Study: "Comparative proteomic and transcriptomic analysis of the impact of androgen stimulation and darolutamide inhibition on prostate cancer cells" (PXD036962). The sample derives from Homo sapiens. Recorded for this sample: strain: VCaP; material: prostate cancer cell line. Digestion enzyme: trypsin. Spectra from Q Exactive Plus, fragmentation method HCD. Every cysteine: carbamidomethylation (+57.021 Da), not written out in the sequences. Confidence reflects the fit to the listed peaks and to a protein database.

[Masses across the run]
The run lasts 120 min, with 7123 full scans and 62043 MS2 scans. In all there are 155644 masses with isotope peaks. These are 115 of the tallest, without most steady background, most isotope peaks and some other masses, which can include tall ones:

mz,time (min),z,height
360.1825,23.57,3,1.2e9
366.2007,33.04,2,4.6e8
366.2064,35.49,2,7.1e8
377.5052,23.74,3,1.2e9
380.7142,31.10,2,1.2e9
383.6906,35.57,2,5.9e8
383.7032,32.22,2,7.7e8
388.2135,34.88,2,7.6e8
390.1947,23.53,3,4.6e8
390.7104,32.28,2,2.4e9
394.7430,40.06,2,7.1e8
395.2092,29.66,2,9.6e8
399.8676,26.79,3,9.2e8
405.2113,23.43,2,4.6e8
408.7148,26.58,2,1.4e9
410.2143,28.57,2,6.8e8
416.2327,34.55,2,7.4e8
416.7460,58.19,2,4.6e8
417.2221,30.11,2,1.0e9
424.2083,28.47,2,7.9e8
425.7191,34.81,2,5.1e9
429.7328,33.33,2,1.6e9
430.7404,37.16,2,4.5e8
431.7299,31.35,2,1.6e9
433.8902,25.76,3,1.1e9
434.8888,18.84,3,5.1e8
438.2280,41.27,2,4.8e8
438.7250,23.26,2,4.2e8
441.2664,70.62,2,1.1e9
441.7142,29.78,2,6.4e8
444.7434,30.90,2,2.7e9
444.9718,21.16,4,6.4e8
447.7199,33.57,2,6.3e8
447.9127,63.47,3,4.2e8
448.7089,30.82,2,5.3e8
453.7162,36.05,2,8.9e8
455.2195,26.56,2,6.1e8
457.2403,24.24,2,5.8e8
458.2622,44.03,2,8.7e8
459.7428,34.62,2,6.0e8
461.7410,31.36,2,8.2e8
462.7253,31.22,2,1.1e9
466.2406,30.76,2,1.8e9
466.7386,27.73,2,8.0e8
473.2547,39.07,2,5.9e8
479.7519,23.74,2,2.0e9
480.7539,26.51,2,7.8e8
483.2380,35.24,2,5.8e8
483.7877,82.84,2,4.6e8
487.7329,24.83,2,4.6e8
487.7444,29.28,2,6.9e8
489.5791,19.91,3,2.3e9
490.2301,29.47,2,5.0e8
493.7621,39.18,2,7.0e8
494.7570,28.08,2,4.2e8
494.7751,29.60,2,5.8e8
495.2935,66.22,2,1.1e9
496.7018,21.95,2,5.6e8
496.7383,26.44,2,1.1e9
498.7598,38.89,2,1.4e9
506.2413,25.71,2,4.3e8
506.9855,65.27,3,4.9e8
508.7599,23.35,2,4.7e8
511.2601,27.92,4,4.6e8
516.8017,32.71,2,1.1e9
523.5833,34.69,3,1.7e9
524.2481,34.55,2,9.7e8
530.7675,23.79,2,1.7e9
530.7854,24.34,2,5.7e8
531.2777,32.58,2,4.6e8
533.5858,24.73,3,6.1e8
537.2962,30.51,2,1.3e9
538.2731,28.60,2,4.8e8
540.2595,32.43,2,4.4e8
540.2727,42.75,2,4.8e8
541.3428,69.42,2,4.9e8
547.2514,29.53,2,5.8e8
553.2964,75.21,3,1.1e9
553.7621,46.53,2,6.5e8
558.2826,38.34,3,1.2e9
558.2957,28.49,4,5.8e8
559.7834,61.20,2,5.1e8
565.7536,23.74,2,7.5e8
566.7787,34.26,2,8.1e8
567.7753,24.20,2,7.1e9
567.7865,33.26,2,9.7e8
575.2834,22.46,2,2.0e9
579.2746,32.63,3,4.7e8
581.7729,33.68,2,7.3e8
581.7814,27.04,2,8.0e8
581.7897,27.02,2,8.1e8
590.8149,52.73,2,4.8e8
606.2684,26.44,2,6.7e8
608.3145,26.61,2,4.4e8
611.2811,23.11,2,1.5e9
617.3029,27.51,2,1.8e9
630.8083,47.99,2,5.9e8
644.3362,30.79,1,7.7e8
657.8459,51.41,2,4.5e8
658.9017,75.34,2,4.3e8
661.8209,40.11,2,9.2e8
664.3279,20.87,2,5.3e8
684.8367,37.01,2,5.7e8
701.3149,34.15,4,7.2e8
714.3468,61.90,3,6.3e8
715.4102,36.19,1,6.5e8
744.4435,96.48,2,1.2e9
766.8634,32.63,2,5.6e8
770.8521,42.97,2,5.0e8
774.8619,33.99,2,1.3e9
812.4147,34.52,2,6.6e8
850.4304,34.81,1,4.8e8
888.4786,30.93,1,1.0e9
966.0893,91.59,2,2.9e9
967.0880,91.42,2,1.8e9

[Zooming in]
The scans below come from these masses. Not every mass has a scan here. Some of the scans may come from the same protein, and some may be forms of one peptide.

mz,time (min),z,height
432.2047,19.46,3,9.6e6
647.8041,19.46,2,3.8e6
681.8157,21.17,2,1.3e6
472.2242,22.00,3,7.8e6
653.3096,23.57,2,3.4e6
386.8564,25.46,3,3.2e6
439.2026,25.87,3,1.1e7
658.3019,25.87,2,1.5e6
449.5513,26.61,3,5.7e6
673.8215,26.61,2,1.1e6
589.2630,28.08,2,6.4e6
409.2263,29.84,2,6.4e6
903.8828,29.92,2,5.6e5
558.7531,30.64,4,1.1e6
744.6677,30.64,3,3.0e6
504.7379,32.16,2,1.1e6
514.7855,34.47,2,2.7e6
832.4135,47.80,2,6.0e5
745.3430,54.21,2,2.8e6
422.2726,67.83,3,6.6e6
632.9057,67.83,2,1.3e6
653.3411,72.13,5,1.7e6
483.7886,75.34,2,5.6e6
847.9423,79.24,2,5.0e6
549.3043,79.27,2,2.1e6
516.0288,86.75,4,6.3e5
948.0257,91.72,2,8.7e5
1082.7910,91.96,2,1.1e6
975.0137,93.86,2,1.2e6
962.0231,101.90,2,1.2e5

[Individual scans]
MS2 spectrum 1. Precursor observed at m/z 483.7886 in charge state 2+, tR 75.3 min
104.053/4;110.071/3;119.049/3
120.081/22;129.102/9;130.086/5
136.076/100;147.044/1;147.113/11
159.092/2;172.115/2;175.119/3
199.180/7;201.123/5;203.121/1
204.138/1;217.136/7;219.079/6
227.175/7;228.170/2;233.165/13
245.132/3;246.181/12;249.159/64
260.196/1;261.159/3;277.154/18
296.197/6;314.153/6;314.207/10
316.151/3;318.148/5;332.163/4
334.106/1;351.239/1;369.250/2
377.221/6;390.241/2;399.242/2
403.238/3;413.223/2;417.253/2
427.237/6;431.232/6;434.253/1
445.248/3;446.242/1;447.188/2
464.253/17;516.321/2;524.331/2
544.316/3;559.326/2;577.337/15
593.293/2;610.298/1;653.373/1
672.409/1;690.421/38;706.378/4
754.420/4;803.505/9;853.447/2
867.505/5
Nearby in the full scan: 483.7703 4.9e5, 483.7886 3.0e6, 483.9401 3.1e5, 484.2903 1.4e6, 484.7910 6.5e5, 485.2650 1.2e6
Identified fragments:
147.113	y1+ +K
246.181	y2+ +V
377.221	y3+ +M
464.253	y4+ +S
577.337	y5+ +L
690.421	y6+ +L
803.505	y7+ +L
277.154	b2+ +YL
390.241	b3+ +L
129.102	y1-H2O+
130.086	y1-NH3+
228.170	y2-H2O+
446.242	y4-H2O+
559.326	y5-H2O+
672.409	y6-H2O+
249.159	a2+
199.180	int. LL-CO
201.123	int. LS
219.079	int. SM
227.175	int. LL
296.197	int. LLS-H2O
314.153	int. LSM-H2O
314.207	int. LLS
318.148	int. SMV
332.163	int. LSM
431.232	int. LSMV
445.248	int. LLSM
104.053	Imm-M
136.076	Imm-Y
Assignment: YLLLSMVK (99%)
Protein: Neurofibromin (NF1, P21359)

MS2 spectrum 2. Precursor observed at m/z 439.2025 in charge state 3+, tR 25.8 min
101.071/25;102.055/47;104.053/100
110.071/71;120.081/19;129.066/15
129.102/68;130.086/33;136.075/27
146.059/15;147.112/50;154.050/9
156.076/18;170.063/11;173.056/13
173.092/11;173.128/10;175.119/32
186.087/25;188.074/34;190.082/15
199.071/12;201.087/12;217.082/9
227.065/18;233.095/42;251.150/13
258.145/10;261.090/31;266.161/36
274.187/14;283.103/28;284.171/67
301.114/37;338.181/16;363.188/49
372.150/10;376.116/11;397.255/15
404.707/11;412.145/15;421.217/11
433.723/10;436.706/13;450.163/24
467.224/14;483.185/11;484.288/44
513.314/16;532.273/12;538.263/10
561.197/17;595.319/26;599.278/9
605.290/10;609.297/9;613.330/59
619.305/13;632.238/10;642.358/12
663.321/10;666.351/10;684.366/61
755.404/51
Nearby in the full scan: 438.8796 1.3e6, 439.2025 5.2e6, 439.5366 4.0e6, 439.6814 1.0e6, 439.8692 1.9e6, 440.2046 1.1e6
Identified fragments:
147.112	y1+ +K
284.171	y2+ +H
397.255	y3+ +L
484.288	y4+ +S
613.330	y5+ +E
684.366	y6+ +A
755.404	y7+ +A
261.090	b2+ +ME
376.116	b3+ +D
561.197	b5+ +GQ
632.238	b6+ +A
129.102	y1-H2O+
130.086	y1-NH3+
266.161	y2-H2O+
595.319	y5-H2O+
666.351	y6-H2O+
433.723	y8-NH3++
233.095	a2+
173.056	int. DG
173.092	int. AE-CO
186.087	int. GQ
199.071	int. ES-H2O
201.087	int. AE
217.082	int. ES
251.150	int. LH
301.114	int. DGQ
338.181	int. SLH
372.150	int. DGQA
467.224	int. ESLH
101.071	Imm-Q
102.055	Imm-E
104.053	Imm-M
110.071	Imm-H
Assignment: MEDGQAAESLHK (99%)
Protein: Neurofibromin (NF1, P21359)

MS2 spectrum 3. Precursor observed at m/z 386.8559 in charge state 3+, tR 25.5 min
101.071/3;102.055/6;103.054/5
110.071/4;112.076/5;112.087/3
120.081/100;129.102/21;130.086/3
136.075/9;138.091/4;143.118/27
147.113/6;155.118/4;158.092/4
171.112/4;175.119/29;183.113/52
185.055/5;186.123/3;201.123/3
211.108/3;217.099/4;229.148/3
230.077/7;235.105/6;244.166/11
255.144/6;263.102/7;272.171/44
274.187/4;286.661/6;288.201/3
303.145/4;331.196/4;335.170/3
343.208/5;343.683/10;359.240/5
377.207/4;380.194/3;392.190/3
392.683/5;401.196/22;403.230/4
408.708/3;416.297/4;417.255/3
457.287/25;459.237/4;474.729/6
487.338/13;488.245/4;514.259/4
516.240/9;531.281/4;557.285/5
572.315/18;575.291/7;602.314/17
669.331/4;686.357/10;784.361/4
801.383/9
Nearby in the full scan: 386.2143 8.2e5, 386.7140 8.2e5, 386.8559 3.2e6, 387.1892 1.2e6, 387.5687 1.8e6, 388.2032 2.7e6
Identified fragments:
175.119	y1+ +R
272.171	y2+ +P
488.245	y4+ +DT
158.092	y1-NH3+
255.144	y2-NH3+
102.055	Imm-E
112.087	Imm-R-NH3
Assignment: RGSGSPEDTPR (90%)
Protein: Dedicator of cytokinesis protein 6 (DOCK6, Q96HP0)

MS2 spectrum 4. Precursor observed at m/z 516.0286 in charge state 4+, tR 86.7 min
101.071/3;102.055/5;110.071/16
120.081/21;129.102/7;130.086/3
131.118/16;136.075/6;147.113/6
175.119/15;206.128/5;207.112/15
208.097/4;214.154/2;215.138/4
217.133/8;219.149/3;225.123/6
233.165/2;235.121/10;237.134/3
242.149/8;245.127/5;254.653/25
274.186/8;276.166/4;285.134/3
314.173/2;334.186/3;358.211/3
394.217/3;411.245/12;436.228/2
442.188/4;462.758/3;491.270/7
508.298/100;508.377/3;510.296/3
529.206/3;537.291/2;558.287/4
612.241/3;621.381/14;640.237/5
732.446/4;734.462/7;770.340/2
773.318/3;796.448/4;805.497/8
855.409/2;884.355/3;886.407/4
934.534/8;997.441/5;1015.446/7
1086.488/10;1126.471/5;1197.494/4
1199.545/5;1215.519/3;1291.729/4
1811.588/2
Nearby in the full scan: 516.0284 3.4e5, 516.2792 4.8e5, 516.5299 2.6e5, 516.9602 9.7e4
Identified fragments:
175.119	y1+ +R
274.186	y2+ +V
411.245	y3+ +H
206.128	y3++
508.298	y4+ +P
254.653	y4++
621.381	y5+ +L
734.462	y6+ +L
805.497	y7+ +A
242.149	b2+ +LQ
770.340	b6+
394.217	y3-NH3+
491.270	y4-NH3+
225.123	b2-NH3+
997.441	b8-NH3+
214.154	a2+
217.133	int. PF-CO
237.134	int. HV
245.127	int. PF
285.134	int. FH
314.173	int. IEA
334.186	int. PHV
358.211	int. PFI
529.206	int. DEFH
558.287	int. PFIEA
101.071	Imm-Q
102.055	Imm-E
110.071	Imm-H
120.081	Imm-F
Assignment: LQDEFHPFIEALLPHVR (99%)
Protein: a variant or close relative of Nuclear factor 1 C-type (NFIC, P08651)

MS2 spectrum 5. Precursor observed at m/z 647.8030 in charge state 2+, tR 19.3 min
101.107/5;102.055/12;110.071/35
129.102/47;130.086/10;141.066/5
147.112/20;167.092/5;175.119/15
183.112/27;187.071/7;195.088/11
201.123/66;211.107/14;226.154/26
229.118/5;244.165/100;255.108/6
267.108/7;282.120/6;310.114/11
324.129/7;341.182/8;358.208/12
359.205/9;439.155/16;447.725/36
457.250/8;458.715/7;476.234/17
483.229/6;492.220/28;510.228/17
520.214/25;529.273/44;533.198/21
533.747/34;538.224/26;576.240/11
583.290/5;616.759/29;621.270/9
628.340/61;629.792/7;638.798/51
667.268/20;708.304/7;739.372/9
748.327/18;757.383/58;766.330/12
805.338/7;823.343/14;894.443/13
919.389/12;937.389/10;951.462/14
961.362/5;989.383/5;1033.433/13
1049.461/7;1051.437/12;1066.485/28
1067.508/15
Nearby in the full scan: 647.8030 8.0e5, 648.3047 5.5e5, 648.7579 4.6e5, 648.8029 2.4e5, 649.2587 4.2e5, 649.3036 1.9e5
Identified fragments:
147.112	y1+ +K
244.165	y2+ +P
358.208	y3+ +N
529.273	y5+ +GN
628.340	y6+ +V
757.383	y7+ +E
894.443	y8+ +H
447.725	y8++
951.462	y9+ +G
476.234	y9++
1066.485	y10+ +N(+0.98)
533.747	y10++
583.290	y11++ +V
229.118	b2+ +EV
538.224	b5+ +N(+0.98)GH
667.268	b6+ +E
766.330	b7+ +V
937.389	b9+ +GN
1051.437	b10+ +N
129.102	y1-H2O+
130.086	y1-NH3+
226.154	y2-H2O+
341.182	y3-NH3+
739.372	y7-H2O+
1049.461	y10-NH3+
211.107	b2-H2O+
520.214	b5-H2O+
748.327	b7-H2O+
805.338	b8-H2O+
919.389	b9-H2O+
1033.433	b10-H2O+
102.055	a1+
201.123	a2+
510.228	a5+
638.798	parent-H2O++
167.092	int. GH-CO
195.088	int. GH
267.108	int. HE
310.114	int. N(+0.98)GH
324.129	int. GHE
439.155	int. N(+0.98)GHE
101.107	Imm-K
110.071	Imm-H
Assignment: EVN(+0.98)GHEVGNNPK (99%)
Protein: Protein PALS2 (PALS2, Q9NZW5)

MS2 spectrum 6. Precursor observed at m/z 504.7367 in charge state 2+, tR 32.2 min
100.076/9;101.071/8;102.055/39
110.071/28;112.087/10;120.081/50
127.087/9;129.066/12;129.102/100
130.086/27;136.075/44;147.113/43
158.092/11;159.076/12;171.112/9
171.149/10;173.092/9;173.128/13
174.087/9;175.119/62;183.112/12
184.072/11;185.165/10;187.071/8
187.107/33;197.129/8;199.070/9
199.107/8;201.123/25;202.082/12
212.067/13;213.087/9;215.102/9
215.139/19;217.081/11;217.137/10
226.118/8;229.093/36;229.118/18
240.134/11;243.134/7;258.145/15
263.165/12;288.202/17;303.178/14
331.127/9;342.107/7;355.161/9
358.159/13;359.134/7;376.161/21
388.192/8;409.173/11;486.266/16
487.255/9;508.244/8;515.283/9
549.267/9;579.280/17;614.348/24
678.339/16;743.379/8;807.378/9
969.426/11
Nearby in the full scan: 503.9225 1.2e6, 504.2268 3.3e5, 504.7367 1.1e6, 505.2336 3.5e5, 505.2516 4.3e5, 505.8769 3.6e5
Identified fragments:
147.113	y1+ +K
409.173	y3+ +M(+15.99)D
508.244	y4+ +V
579.280	y5+ +A
678.339	y6+ +V
807.378	y7+ +E
202.082	b2+ +NS
331.127	b3+ +E
129.102	y1-H2O+
130.086	y1-NH3+
515.283	y5-CH4SO+
614.348	y6-CH4SO+
184.072	b2-H2O+
174.087	a2+
102.055	Imm-E
Assignment: NSEVAVM(+15.99)DK (99%)
Protein: Apoptosis-stimulating of p53 protein 2 (TP53BP2, Q13625)

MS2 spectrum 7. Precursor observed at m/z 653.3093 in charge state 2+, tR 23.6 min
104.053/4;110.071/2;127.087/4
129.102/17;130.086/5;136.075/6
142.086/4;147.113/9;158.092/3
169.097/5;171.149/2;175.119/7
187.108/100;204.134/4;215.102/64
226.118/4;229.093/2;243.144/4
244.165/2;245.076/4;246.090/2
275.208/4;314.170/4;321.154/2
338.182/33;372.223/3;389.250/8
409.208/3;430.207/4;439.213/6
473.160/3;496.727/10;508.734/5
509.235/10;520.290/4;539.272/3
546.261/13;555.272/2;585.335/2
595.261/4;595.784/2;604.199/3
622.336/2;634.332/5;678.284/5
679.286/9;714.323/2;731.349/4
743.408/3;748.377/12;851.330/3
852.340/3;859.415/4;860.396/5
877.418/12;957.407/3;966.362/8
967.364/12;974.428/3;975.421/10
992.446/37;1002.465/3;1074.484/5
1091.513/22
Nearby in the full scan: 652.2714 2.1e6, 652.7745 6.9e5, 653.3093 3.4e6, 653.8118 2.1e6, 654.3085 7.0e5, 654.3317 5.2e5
Identified fragments:
147.113	y1+ +K
275.208	y2+ +K
389.250	y3+ +N
520.290	y4+ +M
634.332	y5+ +N
748.377	y6+ +N
877.418	y7+ +E
439.213	y7++
992.446	y8+ +D
496.727	y8++
1091.513	y9+ +V
546.261	y9++
215.102	b2+ +DV
314.170	b3+ +V
129.102	y1-H2O+
130.086	y1-NH3+
372.223	y3-NH3+
731.349	y6-NH3+
859.415	y7-H2O+
860.396	y7-NH3+
430.207	y7-H2O++
974.428	y8-H2O+
975.421	y8-NH3+
1074.484	y9-NH3+
187.108	a2+
229.093	int. NN
243.144	int. NK
245.076	int. DE
246.090	int. NM
473.160	int. DENN
104.053	Imm-M
Assignment: DVVDENNMNKK (99%)
Protein: Neurofibromin (NF1, P21359)

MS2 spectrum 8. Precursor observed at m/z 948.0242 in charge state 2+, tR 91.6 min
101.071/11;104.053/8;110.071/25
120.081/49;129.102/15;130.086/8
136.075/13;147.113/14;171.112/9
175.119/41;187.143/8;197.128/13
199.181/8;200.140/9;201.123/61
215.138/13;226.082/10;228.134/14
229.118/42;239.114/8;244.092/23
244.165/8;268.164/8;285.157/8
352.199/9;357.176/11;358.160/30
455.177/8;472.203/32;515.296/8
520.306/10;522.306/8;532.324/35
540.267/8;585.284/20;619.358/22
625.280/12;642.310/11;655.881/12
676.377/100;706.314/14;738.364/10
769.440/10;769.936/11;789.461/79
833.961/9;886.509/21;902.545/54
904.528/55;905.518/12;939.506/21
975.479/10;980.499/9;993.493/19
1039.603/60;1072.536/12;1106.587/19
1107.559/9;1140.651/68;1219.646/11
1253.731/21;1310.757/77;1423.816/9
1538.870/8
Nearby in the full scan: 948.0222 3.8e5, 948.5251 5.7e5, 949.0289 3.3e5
Identified fragments:
175.119	y1+ +R
532.324	y4+ +PFL
619.358	y5+ +S
676.377	y6+ +G
789.461	y7+ +I
902.545	y8+ +L
1039.603	y9+ +H
520.306	y9++
1140.651	y10+ +T
1253.731	y11+ +L
1310.757	y12+ +G
655.881	y12++
769.440	y14++ +NL
833.961	y15++ +E
229.118	b2+ +DL
358.160	b3+ +E
472.203	b4+ +N
585.284	b5+ +L
642.310	b6+ +G
993.493	b9+ +LTH
1106.587	b10+ +L
515.296	y4-NH3+
455.177	b4-NH3+
625.280	b6-NH3+
738.364	b7-NH3+
201.123	a2+
939.506	parent-NH3++
171.112	int. LG
187.143	int. LT-CO
197.128	int. LT-H2O
200.140	int. NL-CO
215.138	int. LT
226.082	int. EN-H2O
228.134	int. NL
239.114	int. TH
244.092	int. EN
285.157	int. NLG
352.199	int. LTH
357.176	int. LEN
110.071	Imm-H
120.081	Imm-F
769.936	y14++ iso1
Assignment: DLENLGLTHLIGSPFLR (99%)
Protein: Nucleolar protein 10 (NOL10, Q9BSC4)

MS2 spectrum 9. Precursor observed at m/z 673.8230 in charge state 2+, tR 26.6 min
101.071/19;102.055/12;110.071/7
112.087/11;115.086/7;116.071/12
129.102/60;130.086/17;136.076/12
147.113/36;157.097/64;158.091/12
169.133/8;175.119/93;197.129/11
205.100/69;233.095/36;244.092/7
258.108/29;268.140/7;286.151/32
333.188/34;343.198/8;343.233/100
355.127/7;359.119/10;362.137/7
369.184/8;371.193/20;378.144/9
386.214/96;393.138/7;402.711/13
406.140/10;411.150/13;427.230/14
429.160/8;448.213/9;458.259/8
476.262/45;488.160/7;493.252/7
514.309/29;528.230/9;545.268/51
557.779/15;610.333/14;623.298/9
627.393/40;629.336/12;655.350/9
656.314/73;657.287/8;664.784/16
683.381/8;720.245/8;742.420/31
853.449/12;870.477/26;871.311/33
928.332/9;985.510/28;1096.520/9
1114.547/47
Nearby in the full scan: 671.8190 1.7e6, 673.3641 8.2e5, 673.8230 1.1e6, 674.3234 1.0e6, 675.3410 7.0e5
Identified fragments:
175.119	y1+ +R
386.214	y3+ +PN
514.309	y4+ +K
627.393	y5+ +L
742.420	y6+ +D
870.477	y7+ +Q
985.510	y8+ +D
493.252	y8++
1114.547	y9+ +E
557.779	y9++
623.298	y10++ +M
233.095	b2+ +TM
362.137	b3+ +E
720.245	b6+ +DQD
158.091	y1-NH3+
369.184	y3-NH3+
853.449	y7-NH3+
427.230	y7-NH3++
205.100	a2+
359.119	int. DQD
488.160	int. EDQD
101.071	Imm-Q
102.055	Imm-E
112.087	Imm-R-NH3
Assignment: TMEDQDLKPNR (99%)
Protein: General transcription factor IIH subunit 2-like protein (GTF2H2C, Q6P1K8) (or a close relative)

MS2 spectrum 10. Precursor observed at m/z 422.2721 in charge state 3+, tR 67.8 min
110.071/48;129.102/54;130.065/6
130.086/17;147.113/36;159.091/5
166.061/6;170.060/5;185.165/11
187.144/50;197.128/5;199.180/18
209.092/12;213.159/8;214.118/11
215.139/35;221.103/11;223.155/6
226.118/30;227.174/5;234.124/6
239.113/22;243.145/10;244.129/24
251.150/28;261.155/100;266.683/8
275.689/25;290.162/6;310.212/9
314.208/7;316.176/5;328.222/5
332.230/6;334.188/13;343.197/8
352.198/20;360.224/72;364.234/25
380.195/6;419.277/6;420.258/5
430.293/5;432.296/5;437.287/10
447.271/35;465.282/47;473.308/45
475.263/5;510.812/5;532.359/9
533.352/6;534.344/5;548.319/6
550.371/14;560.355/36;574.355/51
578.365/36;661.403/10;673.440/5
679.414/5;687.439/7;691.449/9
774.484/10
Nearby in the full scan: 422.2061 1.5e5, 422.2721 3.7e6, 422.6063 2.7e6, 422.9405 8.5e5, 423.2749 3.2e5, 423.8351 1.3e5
Identified fragments:
147.113	y1+ +K
261.155	y2+ +N
360.224	y3+ +V
473.308	y4+ +L
574.355	y5+ +T
687.439	y6+ +L
227.174	b2+ +IL
364.234	b3+ +H
465.282	b4+ +T
578.365	b5+ +L
691.449	b6+ +L
129.102	y1-H2O+
130.086	y1-NH3+
243.145	y2-H2O+
244.129	y2-NH3+
343.197	y3-NH3+
510.812	y9-H2O++
447.271	b4-H2O+
560.355	b5-H2O+
673.440	b6-H2O+
774.484	b7-H2O+
199.180	a2+
437.287	a4+
550.371	a5+
185.165	int. LV-CO
187.144	int. TL-CO
197.128	int. TL-H2O
213.159	int. LV
214.118	int. VN
215.139	int. TL
221.103	int. HT-H2O
223.155	int. LH-CO
239.113	int. HT
251.150	int. LH
310.212	int. TLL-H2O
314.208	int. TLV
328.222	int. TLL
334.188	int. LHT-H2O
352.198	int. LHT
110.071	Imm-H
Assignment: ILHTLLTLVNK (99%)
Protein: Neurofibromin (NF1, P21359)

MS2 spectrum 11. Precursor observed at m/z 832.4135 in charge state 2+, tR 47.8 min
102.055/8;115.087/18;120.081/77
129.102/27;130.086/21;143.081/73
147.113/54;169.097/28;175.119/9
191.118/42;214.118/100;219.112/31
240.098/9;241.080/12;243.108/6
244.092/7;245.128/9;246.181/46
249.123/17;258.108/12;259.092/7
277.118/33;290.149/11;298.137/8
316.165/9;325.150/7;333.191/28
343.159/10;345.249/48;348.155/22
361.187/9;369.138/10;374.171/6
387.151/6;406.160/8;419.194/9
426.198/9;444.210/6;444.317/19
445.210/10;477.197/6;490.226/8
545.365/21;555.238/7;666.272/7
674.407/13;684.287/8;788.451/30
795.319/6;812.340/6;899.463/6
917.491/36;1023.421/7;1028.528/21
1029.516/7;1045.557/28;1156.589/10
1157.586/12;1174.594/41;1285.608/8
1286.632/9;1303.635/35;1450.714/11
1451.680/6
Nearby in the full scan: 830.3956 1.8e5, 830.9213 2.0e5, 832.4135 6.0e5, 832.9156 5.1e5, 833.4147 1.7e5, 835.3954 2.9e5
Identified fragments:
147.113	y1+ +K
246.181	y2+ +V
345.249	y3+ +V
444.317	y4+ +V
545.365	y5+ +T
674.407	y6+ +E
788.451	y7+ +N
917.491	y8+ +E
1045.557	y9+ +Q
1174.594	y10+ +E
1303.635	y11+ +E
1450.714	y12+ +F
143.081	b2+ +AA
214.118	b3+ +A
361.187	b4+ +F
490.226	b5+ +E
129.102	y1-H2O+
130.086	y1-NH3+
1028.528	y9-NH3+
1156.589	y10-H2O+
115.087	a2+
333.191	a4+
191.118	int. AF-CO
219.112	int. AF
240.098	int. EQ-H2O
241.080	int. EE-H2O
244.092	int. EN
249.123	int. FE-CO
258.108	int. EQ
259.092	int. EE
277.118	int. FE
290.149	int. AAF
348.155	int. AFE
369.138	int. EEQ-H2O
387.151	int. EEQ
406.160	int. FEE
419.194	int. AAFE
444.210	int. NETV
477.197	int. AFEE
102.055	Imm-E
120.081	Imm-F
1157.586	y10-H2O+ iso1
Assignment: AAAFEEQENETVVVK (99%)
Protein: Talin-1 (TLN1, Q9Y490)

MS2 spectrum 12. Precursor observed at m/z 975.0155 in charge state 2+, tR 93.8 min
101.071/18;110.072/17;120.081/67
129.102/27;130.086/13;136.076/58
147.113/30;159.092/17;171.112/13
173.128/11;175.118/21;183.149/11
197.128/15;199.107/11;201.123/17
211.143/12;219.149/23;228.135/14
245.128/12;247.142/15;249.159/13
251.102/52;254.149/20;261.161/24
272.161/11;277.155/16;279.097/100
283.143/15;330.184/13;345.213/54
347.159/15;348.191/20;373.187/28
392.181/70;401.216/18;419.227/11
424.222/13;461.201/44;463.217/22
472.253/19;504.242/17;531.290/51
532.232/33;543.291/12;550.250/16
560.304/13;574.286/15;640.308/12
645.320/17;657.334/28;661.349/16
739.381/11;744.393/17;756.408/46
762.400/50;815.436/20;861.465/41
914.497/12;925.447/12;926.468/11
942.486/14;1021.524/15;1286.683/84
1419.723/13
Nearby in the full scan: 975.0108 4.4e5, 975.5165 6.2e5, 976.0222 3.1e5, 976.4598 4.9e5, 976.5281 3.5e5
Identified fragments:
147.113	y1+ +K
345.213	y3+ +PT
531.290	y4+ +W
744.393	y6+ +NV
815.436	y7+ +A
914.497	y8+ +V
1286.683	y11+ +PFQ
279.097	b2+ +DY
392.181	b3+ +I
463.217	b4+ +A
550.250	b5+ +S
129.102	y1-H2O+
130.086	y1-NH3+
532.232	b5-H2O+
645.320	b6-H2O+
251.102	a2+
171.112	int. VA
173.128	int. SL-CO
183.149	int. LP-CO
199.107	int. PT
201.123	int. SL
211.143	int. LP
228.135	int. QV
245.128	int. PF
249.159	int. YI-CO
254.149	int. IAS-H2O
272.161	int. IAS
277.155	int. YI
348.191	int. YIA
373.187	int. PFQ
472.253	int. PFQV
543.291	int. PFQVA
657.334	int. PFQVAN
101.071	Imm-Q
120.081	Imm-F
136.076	Imm-Y
159.092	Imm-W
Assignment: DYIASLPFQVANVWPTK (99%)
Protein: Anaphase-promoting complex subunit 1 (ANAPC1, Q9H1A4)

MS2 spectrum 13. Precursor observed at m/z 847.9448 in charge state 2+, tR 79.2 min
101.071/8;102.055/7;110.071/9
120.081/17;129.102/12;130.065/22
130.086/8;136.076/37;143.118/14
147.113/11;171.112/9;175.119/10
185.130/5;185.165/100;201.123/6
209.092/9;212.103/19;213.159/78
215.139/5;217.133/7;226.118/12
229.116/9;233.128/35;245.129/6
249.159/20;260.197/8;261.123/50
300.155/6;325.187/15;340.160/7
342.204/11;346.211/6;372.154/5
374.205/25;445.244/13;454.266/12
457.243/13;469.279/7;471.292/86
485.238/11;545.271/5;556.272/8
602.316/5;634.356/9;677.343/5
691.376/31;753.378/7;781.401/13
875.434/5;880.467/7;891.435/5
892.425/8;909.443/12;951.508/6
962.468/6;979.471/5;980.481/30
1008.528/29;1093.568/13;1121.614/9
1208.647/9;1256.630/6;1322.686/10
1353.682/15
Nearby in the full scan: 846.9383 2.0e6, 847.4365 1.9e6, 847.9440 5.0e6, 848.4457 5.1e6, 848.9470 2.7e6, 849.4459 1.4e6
Identified fragments:
175.119	y1+ +R
781.401	y7+
880.467	y8+ +V
951.508	y9+ +A
1008.528	y10+ +G
1121.614	y11+ +I
1208.647	y12+ +S
1322.686	y13+ +N
245.129	b2+ +FP
217.133	a2+
101.071	Imm-Q
120.081	Imm-F
Assignment: FPQNSIGAVGSAMFLR (90%)
Protein: Neurofibromin (NF1, P21359)

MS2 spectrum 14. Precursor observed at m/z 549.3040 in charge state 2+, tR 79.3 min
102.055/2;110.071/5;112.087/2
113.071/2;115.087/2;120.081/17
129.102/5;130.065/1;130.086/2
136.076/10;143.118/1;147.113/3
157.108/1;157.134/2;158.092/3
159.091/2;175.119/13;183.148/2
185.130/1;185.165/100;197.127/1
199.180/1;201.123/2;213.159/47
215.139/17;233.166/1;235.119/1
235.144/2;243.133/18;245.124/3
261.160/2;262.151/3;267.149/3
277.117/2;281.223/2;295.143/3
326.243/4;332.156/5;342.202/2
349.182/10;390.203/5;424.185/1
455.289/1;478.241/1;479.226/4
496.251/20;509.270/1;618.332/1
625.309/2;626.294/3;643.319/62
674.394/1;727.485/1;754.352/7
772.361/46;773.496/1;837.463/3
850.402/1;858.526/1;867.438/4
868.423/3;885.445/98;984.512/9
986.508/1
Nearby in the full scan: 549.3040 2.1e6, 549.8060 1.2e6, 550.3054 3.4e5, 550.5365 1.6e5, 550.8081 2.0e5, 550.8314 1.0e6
Identified fragments:
175.119	y1+ +R
262.151	y2+ +S
349.182	y3+ +S
496.251	y4+ +F
643.319	y5+ +F
772.361	y6+ +E
885.445	y7+ +L
984.512	y8+ +V
213.159	b2+ +LV
326.243	b3+ +L
455.289	b4+ +E
157.108	y1-H2O+
158.092	y1-NH3+
245.124	y2-NH3+
332.156	y3-NH3+
478.241	y4-H2O+
479.226	y4-NH3+
625.309	y5-H2O+
626.294	y5-NH3+
754.352	y6-H2O+
867.438	y7-H2O+
868.423	y7-NH3+
185.165	a2+
215.139	int. LE-CO
243.133	int. LE
267.149	int. FF-CO
277.117	int. EF
295.143	int. FF
342.202	int. VLE
390.203	int. LEF
424.185	int. EFF
102.055	Imm-E
112.087	Imm-R-NH3
120.081	Imm-F
Assignment: LVLEFFSSR (99%)
Protein: Anaphase-promoting complex subunit 1 (ANAPC1, Q9H1A4)

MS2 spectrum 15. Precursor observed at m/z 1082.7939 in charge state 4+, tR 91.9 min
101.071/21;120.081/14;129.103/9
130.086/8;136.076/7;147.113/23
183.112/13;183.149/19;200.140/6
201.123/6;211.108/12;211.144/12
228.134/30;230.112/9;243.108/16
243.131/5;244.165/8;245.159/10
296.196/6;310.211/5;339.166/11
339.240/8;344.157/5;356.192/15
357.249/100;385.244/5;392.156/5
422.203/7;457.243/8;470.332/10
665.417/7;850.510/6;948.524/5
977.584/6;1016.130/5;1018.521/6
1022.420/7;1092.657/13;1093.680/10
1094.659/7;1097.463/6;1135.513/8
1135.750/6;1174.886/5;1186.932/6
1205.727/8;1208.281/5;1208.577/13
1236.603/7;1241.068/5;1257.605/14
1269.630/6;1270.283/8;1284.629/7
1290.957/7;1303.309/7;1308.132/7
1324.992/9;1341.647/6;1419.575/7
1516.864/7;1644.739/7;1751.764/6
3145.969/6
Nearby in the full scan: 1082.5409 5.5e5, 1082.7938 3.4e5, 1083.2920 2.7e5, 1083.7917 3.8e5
Identified fragments: no assignments
Assignment: unknown

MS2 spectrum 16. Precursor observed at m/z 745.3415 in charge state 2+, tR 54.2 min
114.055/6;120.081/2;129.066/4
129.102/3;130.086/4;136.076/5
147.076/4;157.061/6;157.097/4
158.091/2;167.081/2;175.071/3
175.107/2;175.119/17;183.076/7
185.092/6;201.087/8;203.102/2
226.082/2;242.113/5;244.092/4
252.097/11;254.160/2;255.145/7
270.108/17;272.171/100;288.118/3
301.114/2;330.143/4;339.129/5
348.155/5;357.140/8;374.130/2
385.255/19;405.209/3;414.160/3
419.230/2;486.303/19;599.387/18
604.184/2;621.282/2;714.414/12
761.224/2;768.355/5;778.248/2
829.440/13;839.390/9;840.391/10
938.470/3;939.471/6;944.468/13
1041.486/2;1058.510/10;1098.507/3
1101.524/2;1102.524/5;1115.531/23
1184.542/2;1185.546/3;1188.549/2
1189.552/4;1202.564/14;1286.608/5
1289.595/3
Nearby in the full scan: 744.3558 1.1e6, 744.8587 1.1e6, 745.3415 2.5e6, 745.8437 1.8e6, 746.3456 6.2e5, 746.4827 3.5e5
Identified fragments:
175.119	y1+ +R
272.171	y2+ +P
385.255	y3+ +I
486.303	y4+ +T
599.387	y5+ +L
714.414	y6+ +D
829.440	y7+ +D
944.468	y8+ +D
1058.510	y9+ +N
1115.531	y10+ +G
1202.564	y11+ +S
1289.595	y12+ +S
114.055	b1+ +(+42.01)-A
201.087	b2+ +S
288.118	b3+ +S
158.091	y1-NH3+
254.160	y2-H2O+
255.145	y2-NH3+
1041.486	y9-NH3+
1098.507	y10-NH3+
1184.542	y11-H2O+
1185.546	y11-NH3+
183.076	b2-H2O+
270.108	b3-H2O+
357.140	b4-H2O+
414.160	b5-H2O+
147.076	int. SS-CO
157.061	int. SS-H2O
175.071	int. SS
374.130	int. SGND
Assignment: (+42.01)-ASSSGNDDDLTIPR (99%)
Protein: Protein Dr1 (DR1, Q01658)

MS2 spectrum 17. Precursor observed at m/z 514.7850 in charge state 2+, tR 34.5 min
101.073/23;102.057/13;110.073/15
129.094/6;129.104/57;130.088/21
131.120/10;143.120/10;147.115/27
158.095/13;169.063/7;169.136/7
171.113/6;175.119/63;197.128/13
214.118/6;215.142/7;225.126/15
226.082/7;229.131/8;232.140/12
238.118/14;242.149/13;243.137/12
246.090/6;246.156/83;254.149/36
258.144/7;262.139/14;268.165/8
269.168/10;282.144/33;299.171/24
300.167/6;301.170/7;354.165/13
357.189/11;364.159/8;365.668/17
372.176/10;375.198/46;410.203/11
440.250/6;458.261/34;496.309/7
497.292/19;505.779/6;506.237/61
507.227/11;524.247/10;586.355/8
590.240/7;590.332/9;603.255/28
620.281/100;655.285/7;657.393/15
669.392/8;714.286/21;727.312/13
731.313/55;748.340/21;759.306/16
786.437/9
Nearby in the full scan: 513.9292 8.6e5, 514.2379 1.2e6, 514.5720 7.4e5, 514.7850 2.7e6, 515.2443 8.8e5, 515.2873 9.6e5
Identified fragments:
147.115	y1+ +K
262.139	y2+ +D
458.261	y4+ +PV
586.355	y5+ +K
657.393	y6+ +A
786.437	y7+ +E
243.137	b2+ +(+27.99)-LT
372.176	b3+ +E
130.088	y1-NH3+
440.250	y4-H2O+
225.126	b2-H2O+
354.165	b3-H2O+
215.142	a2+
505.779	parent-H2O++
Assignment: (+27.99)-LTEAKPVDK (90%)
Protein: Large ribosomal subunit protein bL12m (MRPL12, P52815)

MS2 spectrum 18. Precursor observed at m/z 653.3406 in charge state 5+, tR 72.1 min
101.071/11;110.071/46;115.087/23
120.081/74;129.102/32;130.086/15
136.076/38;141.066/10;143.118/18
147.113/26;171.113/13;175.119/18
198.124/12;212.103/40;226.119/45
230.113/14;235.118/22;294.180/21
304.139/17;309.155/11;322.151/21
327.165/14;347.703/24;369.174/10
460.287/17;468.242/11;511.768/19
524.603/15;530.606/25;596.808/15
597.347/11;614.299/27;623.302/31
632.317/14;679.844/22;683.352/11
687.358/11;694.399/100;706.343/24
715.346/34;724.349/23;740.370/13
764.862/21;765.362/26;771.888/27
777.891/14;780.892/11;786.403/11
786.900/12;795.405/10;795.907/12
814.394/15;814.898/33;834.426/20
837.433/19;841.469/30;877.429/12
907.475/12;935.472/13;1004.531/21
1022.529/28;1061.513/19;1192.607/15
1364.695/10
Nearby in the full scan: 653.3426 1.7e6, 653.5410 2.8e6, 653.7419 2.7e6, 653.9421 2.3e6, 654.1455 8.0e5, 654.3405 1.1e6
Identified fragments:
175.119	y1+ +R
460.287	y4+ +TAI
597.347	y5+ +H
694.399	y6+ +P
347.703	y6++
841.469	y7+ +F
1004.531	y8+ +Y
1192.607	y10+ +ST
596.808	y10++
1364.695	y12+ +TA
795.405	y14++ +PQ
530.606	y14+++
322.151	b3+ +SPH
1061.513	b10+
724.349	b14++
780.892	b15++ +I
837.433	b16++ +L
786.403	y14-H2O++
786.900	y14-NH3++
304.139	b3-H2O+
715.346	b14-H2O++
771.888	b15-H2O++
198.124	int. PQ-CO
212.103	int. QT-H2O
226.119	int. PQ
230.113	int. QT
235.118	int. PH
309.155	int. PQT-H2O
327.165	int. PQT
101.071	Imm-Q
110.071	Imm-H
120.081	Imm-F
136.076	Imm-Y
795.907	y14++ iso1
Assignment: SPHPSSALHFPTTSILPQTASTYFPHTAIR (90%)
Protein: Nuclear factor 1 C-type (NFIC, P08651)

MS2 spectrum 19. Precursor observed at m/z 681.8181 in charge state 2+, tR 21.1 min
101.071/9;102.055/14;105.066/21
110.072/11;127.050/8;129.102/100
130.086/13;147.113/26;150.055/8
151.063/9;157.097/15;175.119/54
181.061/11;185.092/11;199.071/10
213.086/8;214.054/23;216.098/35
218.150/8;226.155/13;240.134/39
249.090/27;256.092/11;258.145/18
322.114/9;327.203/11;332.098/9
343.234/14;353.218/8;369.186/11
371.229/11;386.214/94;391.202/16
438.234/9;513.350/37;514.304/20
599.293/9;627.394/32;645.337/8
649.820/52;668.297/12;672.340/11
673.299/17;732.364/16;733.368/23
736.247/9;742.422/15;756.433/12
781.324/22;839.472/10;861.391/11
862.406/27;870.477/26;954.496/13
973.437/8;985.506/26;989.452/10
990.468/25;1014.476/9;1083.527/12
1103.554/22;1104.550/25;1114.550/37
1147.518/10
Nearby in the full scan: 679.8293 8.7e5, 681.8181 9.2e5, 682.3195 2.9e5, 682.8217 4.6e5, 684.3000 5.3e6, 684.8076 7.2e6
Relative to scan 9, the neutral mass is about 15.99 Da heavier. Shared peaks include that scan's y1+, y3+, y4+, y5+, y6+, y7+, y8+ and y9+. Moved by the same mass: scan 9's b2+ to 249.090, b6+ to 736.247.
Identified fragments:
175.119	y1+ +R
386.214	y3+ +PN
514.304	y4+ +K
627.394	y5+ +L
742.422	y6+ +D
870.477	y7+ +Q
985.506	y8+ +D
1114.550	y9+ +E
249.090	b2+ +TM(+15.99)
736.247	b6+
369.186	y3-NH3+
185.092	b2-CH4SO+
649.820	parent-CH4SO++
673.299	parent-NH3++
101.071	Imm-Q
102.055	Imm-E
Assignment: TM(+15.99)EDQDLKPNR (99%)
Protein: General transcription factor IIH subunit 2-like protein (GTF2H2C, Q6P1K8) (or a close relative)

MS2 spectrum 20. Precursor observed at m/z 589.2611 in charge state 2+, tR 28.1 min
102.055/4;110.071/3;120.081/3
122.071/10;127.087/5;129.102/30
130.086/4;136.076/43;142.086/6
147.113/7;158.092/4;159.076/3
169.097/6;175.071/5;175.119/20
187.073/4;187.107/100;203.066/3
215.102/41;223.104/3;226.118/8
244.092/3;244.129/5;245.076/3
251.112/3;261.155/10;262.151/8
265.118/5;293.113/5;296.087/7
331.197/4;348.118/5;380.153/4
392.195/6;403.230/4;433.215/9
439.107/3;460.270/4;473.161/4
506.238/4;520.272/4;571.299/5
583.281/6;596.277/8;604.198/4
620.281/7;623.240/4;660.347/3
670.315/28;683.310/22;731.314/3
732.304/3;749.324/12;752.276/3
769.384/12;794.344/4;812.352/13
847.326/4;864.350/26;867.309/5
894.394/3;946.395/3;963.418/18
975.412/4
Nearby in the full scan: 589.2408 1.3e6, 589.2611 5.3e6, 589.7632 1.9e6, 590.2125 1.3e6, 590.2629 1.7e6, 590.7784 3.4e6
Compared with scan 7, the neutral mass is about 128.10 Da lighter. Shared peaks include that scan's b2+ and y1+. Shifted by that mass: scan 7's y3+ to 261.155 (y2+ here), y4+ to 392.195 (y3+ here), y5+ to 506.238 (y4+ here), y6+ to 620.281 (y5+ here), y7+ to 749.324 (y6+ here).
Identified fragments:
147.113	y1+ +K
261.155	y2+ +N
392.195	y3+ +M
506.238	y4+ +N
620.281	y5+ +N
749.324	y6+ +E
864.350	y7+ +D
963.418	y8+ +V
215.102	b2+ +DV
129.102	y1-H2O+
130.086	y1-NH3+
244.129	y2-NH3+
731.314	y6-H2O+
732.304	y6-NH3+
847.326	y7-NH3+
946.395	y8-NH3+
187.107	a2+
244.092	int. EN
245.076	int. DE
473.161	int. DENN
102.055	Imm-E
Assignment: DVVDENNMNK (99%)
Protein: Neurofibromin (NF1, P21359)
Probably mixed in: DSYESYGNSR (2+, m/z 589.24): y1+ 175.119, b2+ 203.066, y2+ 262.151, y4+ 433.215, y5+ 596.277, y6+ 683.310, y7+ 812.352, y8+ 975.412

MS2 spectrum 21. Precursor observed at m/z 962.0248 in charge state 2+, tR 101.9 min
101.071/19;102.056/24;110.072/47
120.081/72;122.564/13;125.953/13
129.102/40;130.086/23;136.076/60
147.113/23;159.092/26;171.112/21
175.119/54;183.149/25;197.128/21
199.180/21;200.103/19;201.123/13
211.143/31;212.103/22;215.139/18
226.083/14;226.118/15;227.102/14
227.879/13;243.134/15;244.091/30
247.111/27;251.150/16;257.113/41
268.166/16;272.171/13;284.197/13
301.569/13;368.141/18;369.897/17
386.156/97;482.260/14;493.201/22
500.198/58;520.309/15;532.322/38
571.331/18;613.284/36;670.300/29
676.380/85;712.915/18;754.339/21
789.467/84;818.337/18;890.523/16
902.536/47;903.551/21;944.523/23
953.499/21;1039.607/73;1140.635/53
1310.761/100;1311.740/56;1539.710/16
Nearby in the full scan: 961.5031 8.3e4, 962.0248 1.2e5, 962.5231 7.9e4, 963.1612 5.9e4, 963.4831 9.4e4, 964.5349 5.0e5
Relative to scan 8, this peptide measures about 28.00 Da heavier. Recurring here: that scan's y4+, y6+, y7+, y8+, y9+, y9++, y10+ and y12+. Moved by the same mass: scan 8's b2+ to 257.113, b3+ to 386.156, b4+ to 500.198, b5+ to 613.284, b6+ to 670.300.
Identified fragments:
175.119	y1+ +R
532.322	y4+ +PFL
676.380	y6+ +GS
789.467	y7+ +I
902.536	y8+ +L
1039.607	y9+ +H
520.309	y9++
1140.635	y10+ +T
1310.761	y12+ +GL
890.523	y16++
257.113	b2+ +(+27.99)-DL
386.156	b3+ +E
500.198	b4+ +N
613.284	b5+ +L
670.300	b6+ +G
368.141	b3-H2O+
953.499	parent-NH3++
171.112	int. LG
197.128	int. LT-H2O
215.139	int. LT
226.083	int. EN-H2O
243.134	int. LE
244.091	int. EN
251.150	int. HL
284.197	int. LGL
102.056	Imm-E
110.072	Imm-H
120.081	Imm-F
Assignment: (+27.99)-DLENLGLTHLIGSPFLR (90%)
Protein: Nucleolar protein 10 (NOL10, Q9BSC4)

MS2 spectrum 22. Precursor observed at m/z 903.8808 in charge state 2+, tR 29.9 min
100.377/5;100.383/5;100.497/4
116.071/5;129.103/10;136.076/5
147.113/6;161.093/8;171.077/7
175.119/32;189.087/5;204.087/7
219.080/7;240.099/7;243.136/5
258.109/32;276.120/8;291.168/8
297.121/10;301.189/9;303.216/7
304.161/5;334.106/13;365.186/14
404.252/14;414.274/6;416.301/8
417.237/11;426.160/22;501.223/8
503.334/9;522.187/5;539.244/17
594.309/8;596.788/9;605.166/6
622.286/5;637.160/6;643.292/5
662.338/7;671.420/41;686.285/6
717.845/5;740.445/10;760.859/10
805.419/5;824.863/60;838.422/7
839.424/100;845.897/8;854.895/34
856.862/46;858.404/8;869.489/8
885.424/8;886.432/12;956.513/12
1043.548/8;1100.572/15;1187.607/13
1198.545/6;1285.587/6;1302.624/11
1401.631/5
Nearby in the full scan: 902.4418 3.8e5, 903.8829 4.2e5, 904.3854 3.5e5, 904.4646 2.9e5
Identified fragments:
175.119	y1+ +R
303.216	y2+ +K
416.301	y3+ +L
503.334	y4+ +S
671.420	y6+ +PA
838.422	y7+ +S(+79.97)
1198.545	y11+
1285.587	y12+ +S
643.292	y12++
189.087	b2+ +ST
276.120	b3+ +S
522.187	b5+ +MD
740.445	y7-H3PO4+
869.489	y8-H3PO4+
956.513	y9-H3PO4+
1043.548	y10-H3PO4+
1100.572	y11-H3PO4+
1187.607	y12-H3PO4+
594.309	y12-H3PO4++
1302.624	y13-H3PO4+
760.859	y15-H3PO4++
171.077	b2-H2O+
258.109	b3-H2O+
161.093	a2+
854.895	parent-H3PO4++
334.106	int. SMD
Assignment: STSMDSGSSES(+79.97)PASLKR (99%)
Protein: Intersectin-1 (ITSN1, Q15811)

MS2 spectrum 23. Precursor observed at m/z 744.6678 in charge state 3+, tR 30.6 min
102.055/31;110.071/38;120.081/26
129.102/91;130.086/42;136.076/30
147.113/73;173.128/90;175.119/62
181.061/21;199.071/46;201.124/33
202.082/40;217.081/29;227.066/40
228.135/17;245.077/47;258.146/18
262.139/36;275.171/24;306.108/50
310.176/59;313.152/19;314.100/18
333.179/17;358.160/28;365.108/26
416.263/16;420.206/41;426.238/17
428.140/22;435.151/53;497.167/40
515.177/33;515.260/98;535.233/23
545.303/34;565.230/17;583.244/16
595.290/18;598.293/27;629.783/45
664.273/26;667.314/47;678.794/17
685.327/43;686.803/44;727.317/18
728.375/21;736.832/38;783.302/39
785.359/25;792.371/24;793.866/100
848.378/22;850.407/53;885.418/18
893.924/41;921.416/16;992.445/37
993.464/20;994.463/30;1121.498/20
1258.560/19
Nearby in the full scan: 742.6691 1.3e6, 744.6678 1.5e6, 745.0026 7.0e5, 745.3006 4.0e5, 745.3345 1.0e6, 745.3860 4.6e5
Identified fragments:
147.113	y1+ +K
262.139	y2+ +D
333.179	y3+ +A
420.206	y4+ +S
535.233	y5+ +D
664.273	y6+ +E
792.371	y7+ +K
921.416	y8+ +E
992.445	y9+ +A
1121.498	y10+ +E
1258.560	y11+ +H
629.783	y11++
686.803	y12++ +N
793.866	y14++ +TL
850.407	y15++ +L
893.924	y16++ +S
994.463	y18++ +SN
245.077	b2+ +ED
129.102	y1-H2O+
130.086	y1-NH3+
785.359	y14-NH3++
885.418	y16-NH3++
227.066	b2-H2O+
314.100	b3-H2O+
428.140	b4-H2O+
515.177	b5-H2O+
102.055	a1+
217.081	a2+
173.128	int. SL-CO
201.124	int. SL
202.082	int. SN
228.135	int. LN
258.146	int. EK
110.071	Imm-H
Assignment: EDSNSLTLNHEAEKEDSADK (99%)
Protein: Rab9 effector protein with kelch motifs (RABEPK, Q7Z6M1)

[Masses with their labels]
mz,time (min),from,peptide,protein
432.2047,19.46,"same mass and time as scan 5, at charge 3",EVN(+0.98)GHEVGNNPK,PALS2
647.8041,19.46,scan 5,EVN(+0.98)GHEVGNNPK,PALS2
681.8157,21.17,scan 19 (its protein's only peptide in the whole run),TM(+15.99)EDQDLKPNR,GTF2H2C (or a close relative) (rests on one peptide)
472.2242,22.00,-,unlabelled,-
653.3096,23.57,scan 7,DVVDENNMNKK,NF1
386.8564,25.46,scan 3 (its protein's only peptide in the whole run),RGSGSPEDTPR,DOCK6 (rests on one peptide)
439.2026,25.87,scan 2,MEDGQAAESLHK,NF1
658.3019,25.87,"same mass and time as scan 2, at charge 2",MEDGQAAESLHK,NF1
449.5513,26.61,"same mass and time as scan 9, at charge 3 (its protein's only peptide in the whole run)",TMEDQDLKPNR,GTF2H2C (or a close relative) (rests on one peptide)
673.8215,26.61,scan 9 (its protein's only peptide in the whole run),TMEDQDLKPNR,GTF2H2C (or a close relative) (rests on one peptide)
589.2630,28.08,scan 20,DVVDENNMNK,NF1
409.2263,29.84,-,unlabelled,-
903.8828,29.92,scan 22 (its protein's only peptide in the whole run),STSMDSGSSES(+79.97)PASLKR,ITSN1 (rests on one peptide)
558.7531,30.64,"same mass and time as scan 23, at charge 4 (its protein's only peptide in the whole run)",EDSNSLTLNHEAEKEDSADK,RABEPK (rests on one peptide)
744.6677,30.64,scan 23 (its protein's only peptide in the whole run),EDSNSLTLNHEAEKEDSADK,RABEPK (rests on one peptide)
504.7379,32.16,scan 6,NSEVAVM(+15.99)DK,TP53BP2
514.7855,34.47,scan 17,(+27.99)-LTEAKPVDK,MRPL12
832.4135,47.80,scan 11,AAAFEEQENETVVVK,TLN1
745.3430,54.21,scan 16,(+42.01)-ASSSGNDDDLTIPR,DR1
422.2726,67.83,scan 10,ILHTLLTLVNK,NF1
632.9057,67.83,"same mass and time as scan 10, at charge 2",ILHTLLTLVNK,NF1
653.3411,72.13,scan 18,SPHPSSALHFPTTSILPQTASTYFPHTAIR,NFIC
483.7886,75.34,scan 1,YLLLSMVK,NF1
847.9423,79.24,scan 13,FPQNSIGAVGSAMFLR,NF1
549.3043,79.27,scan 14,LVLEFFSSR,ANAPC1
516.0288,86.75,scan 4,LQDEFHPFIEALLPHVR,a variant or close relative of NFIC
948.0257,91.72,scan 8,DLENLGLTHLIGSPFLR,NOL10
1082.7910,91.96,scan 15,unlabelled,-
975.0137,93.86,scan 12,DYIASLPFQVANVWPTK,ANAPC1
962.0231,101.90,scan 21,(+27.99)-DLENLGLTHLIGSPFLR,NOL10

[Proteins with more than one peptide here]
- Scans 1, 2, 7, 10, 13 and 20: 6 peptides of Neurofibromin (NF1, P21359). These scans cover residues 287-297, 491-498, 799-810, 1397-1412 and 2412-2422 of its 2839 residues.
- Scans 4 and 18: 2 peptides of Nuclear factor 1 C-type (NFIC, P08651) or of its close relatives.
- Scans 12 and 14: 2 peptides of Anaphase-promoting complex subunit 1 (ANAPC1, Q9H1A4). These scans cover residues 168-184 and 1816-1824 of its 1944 residues.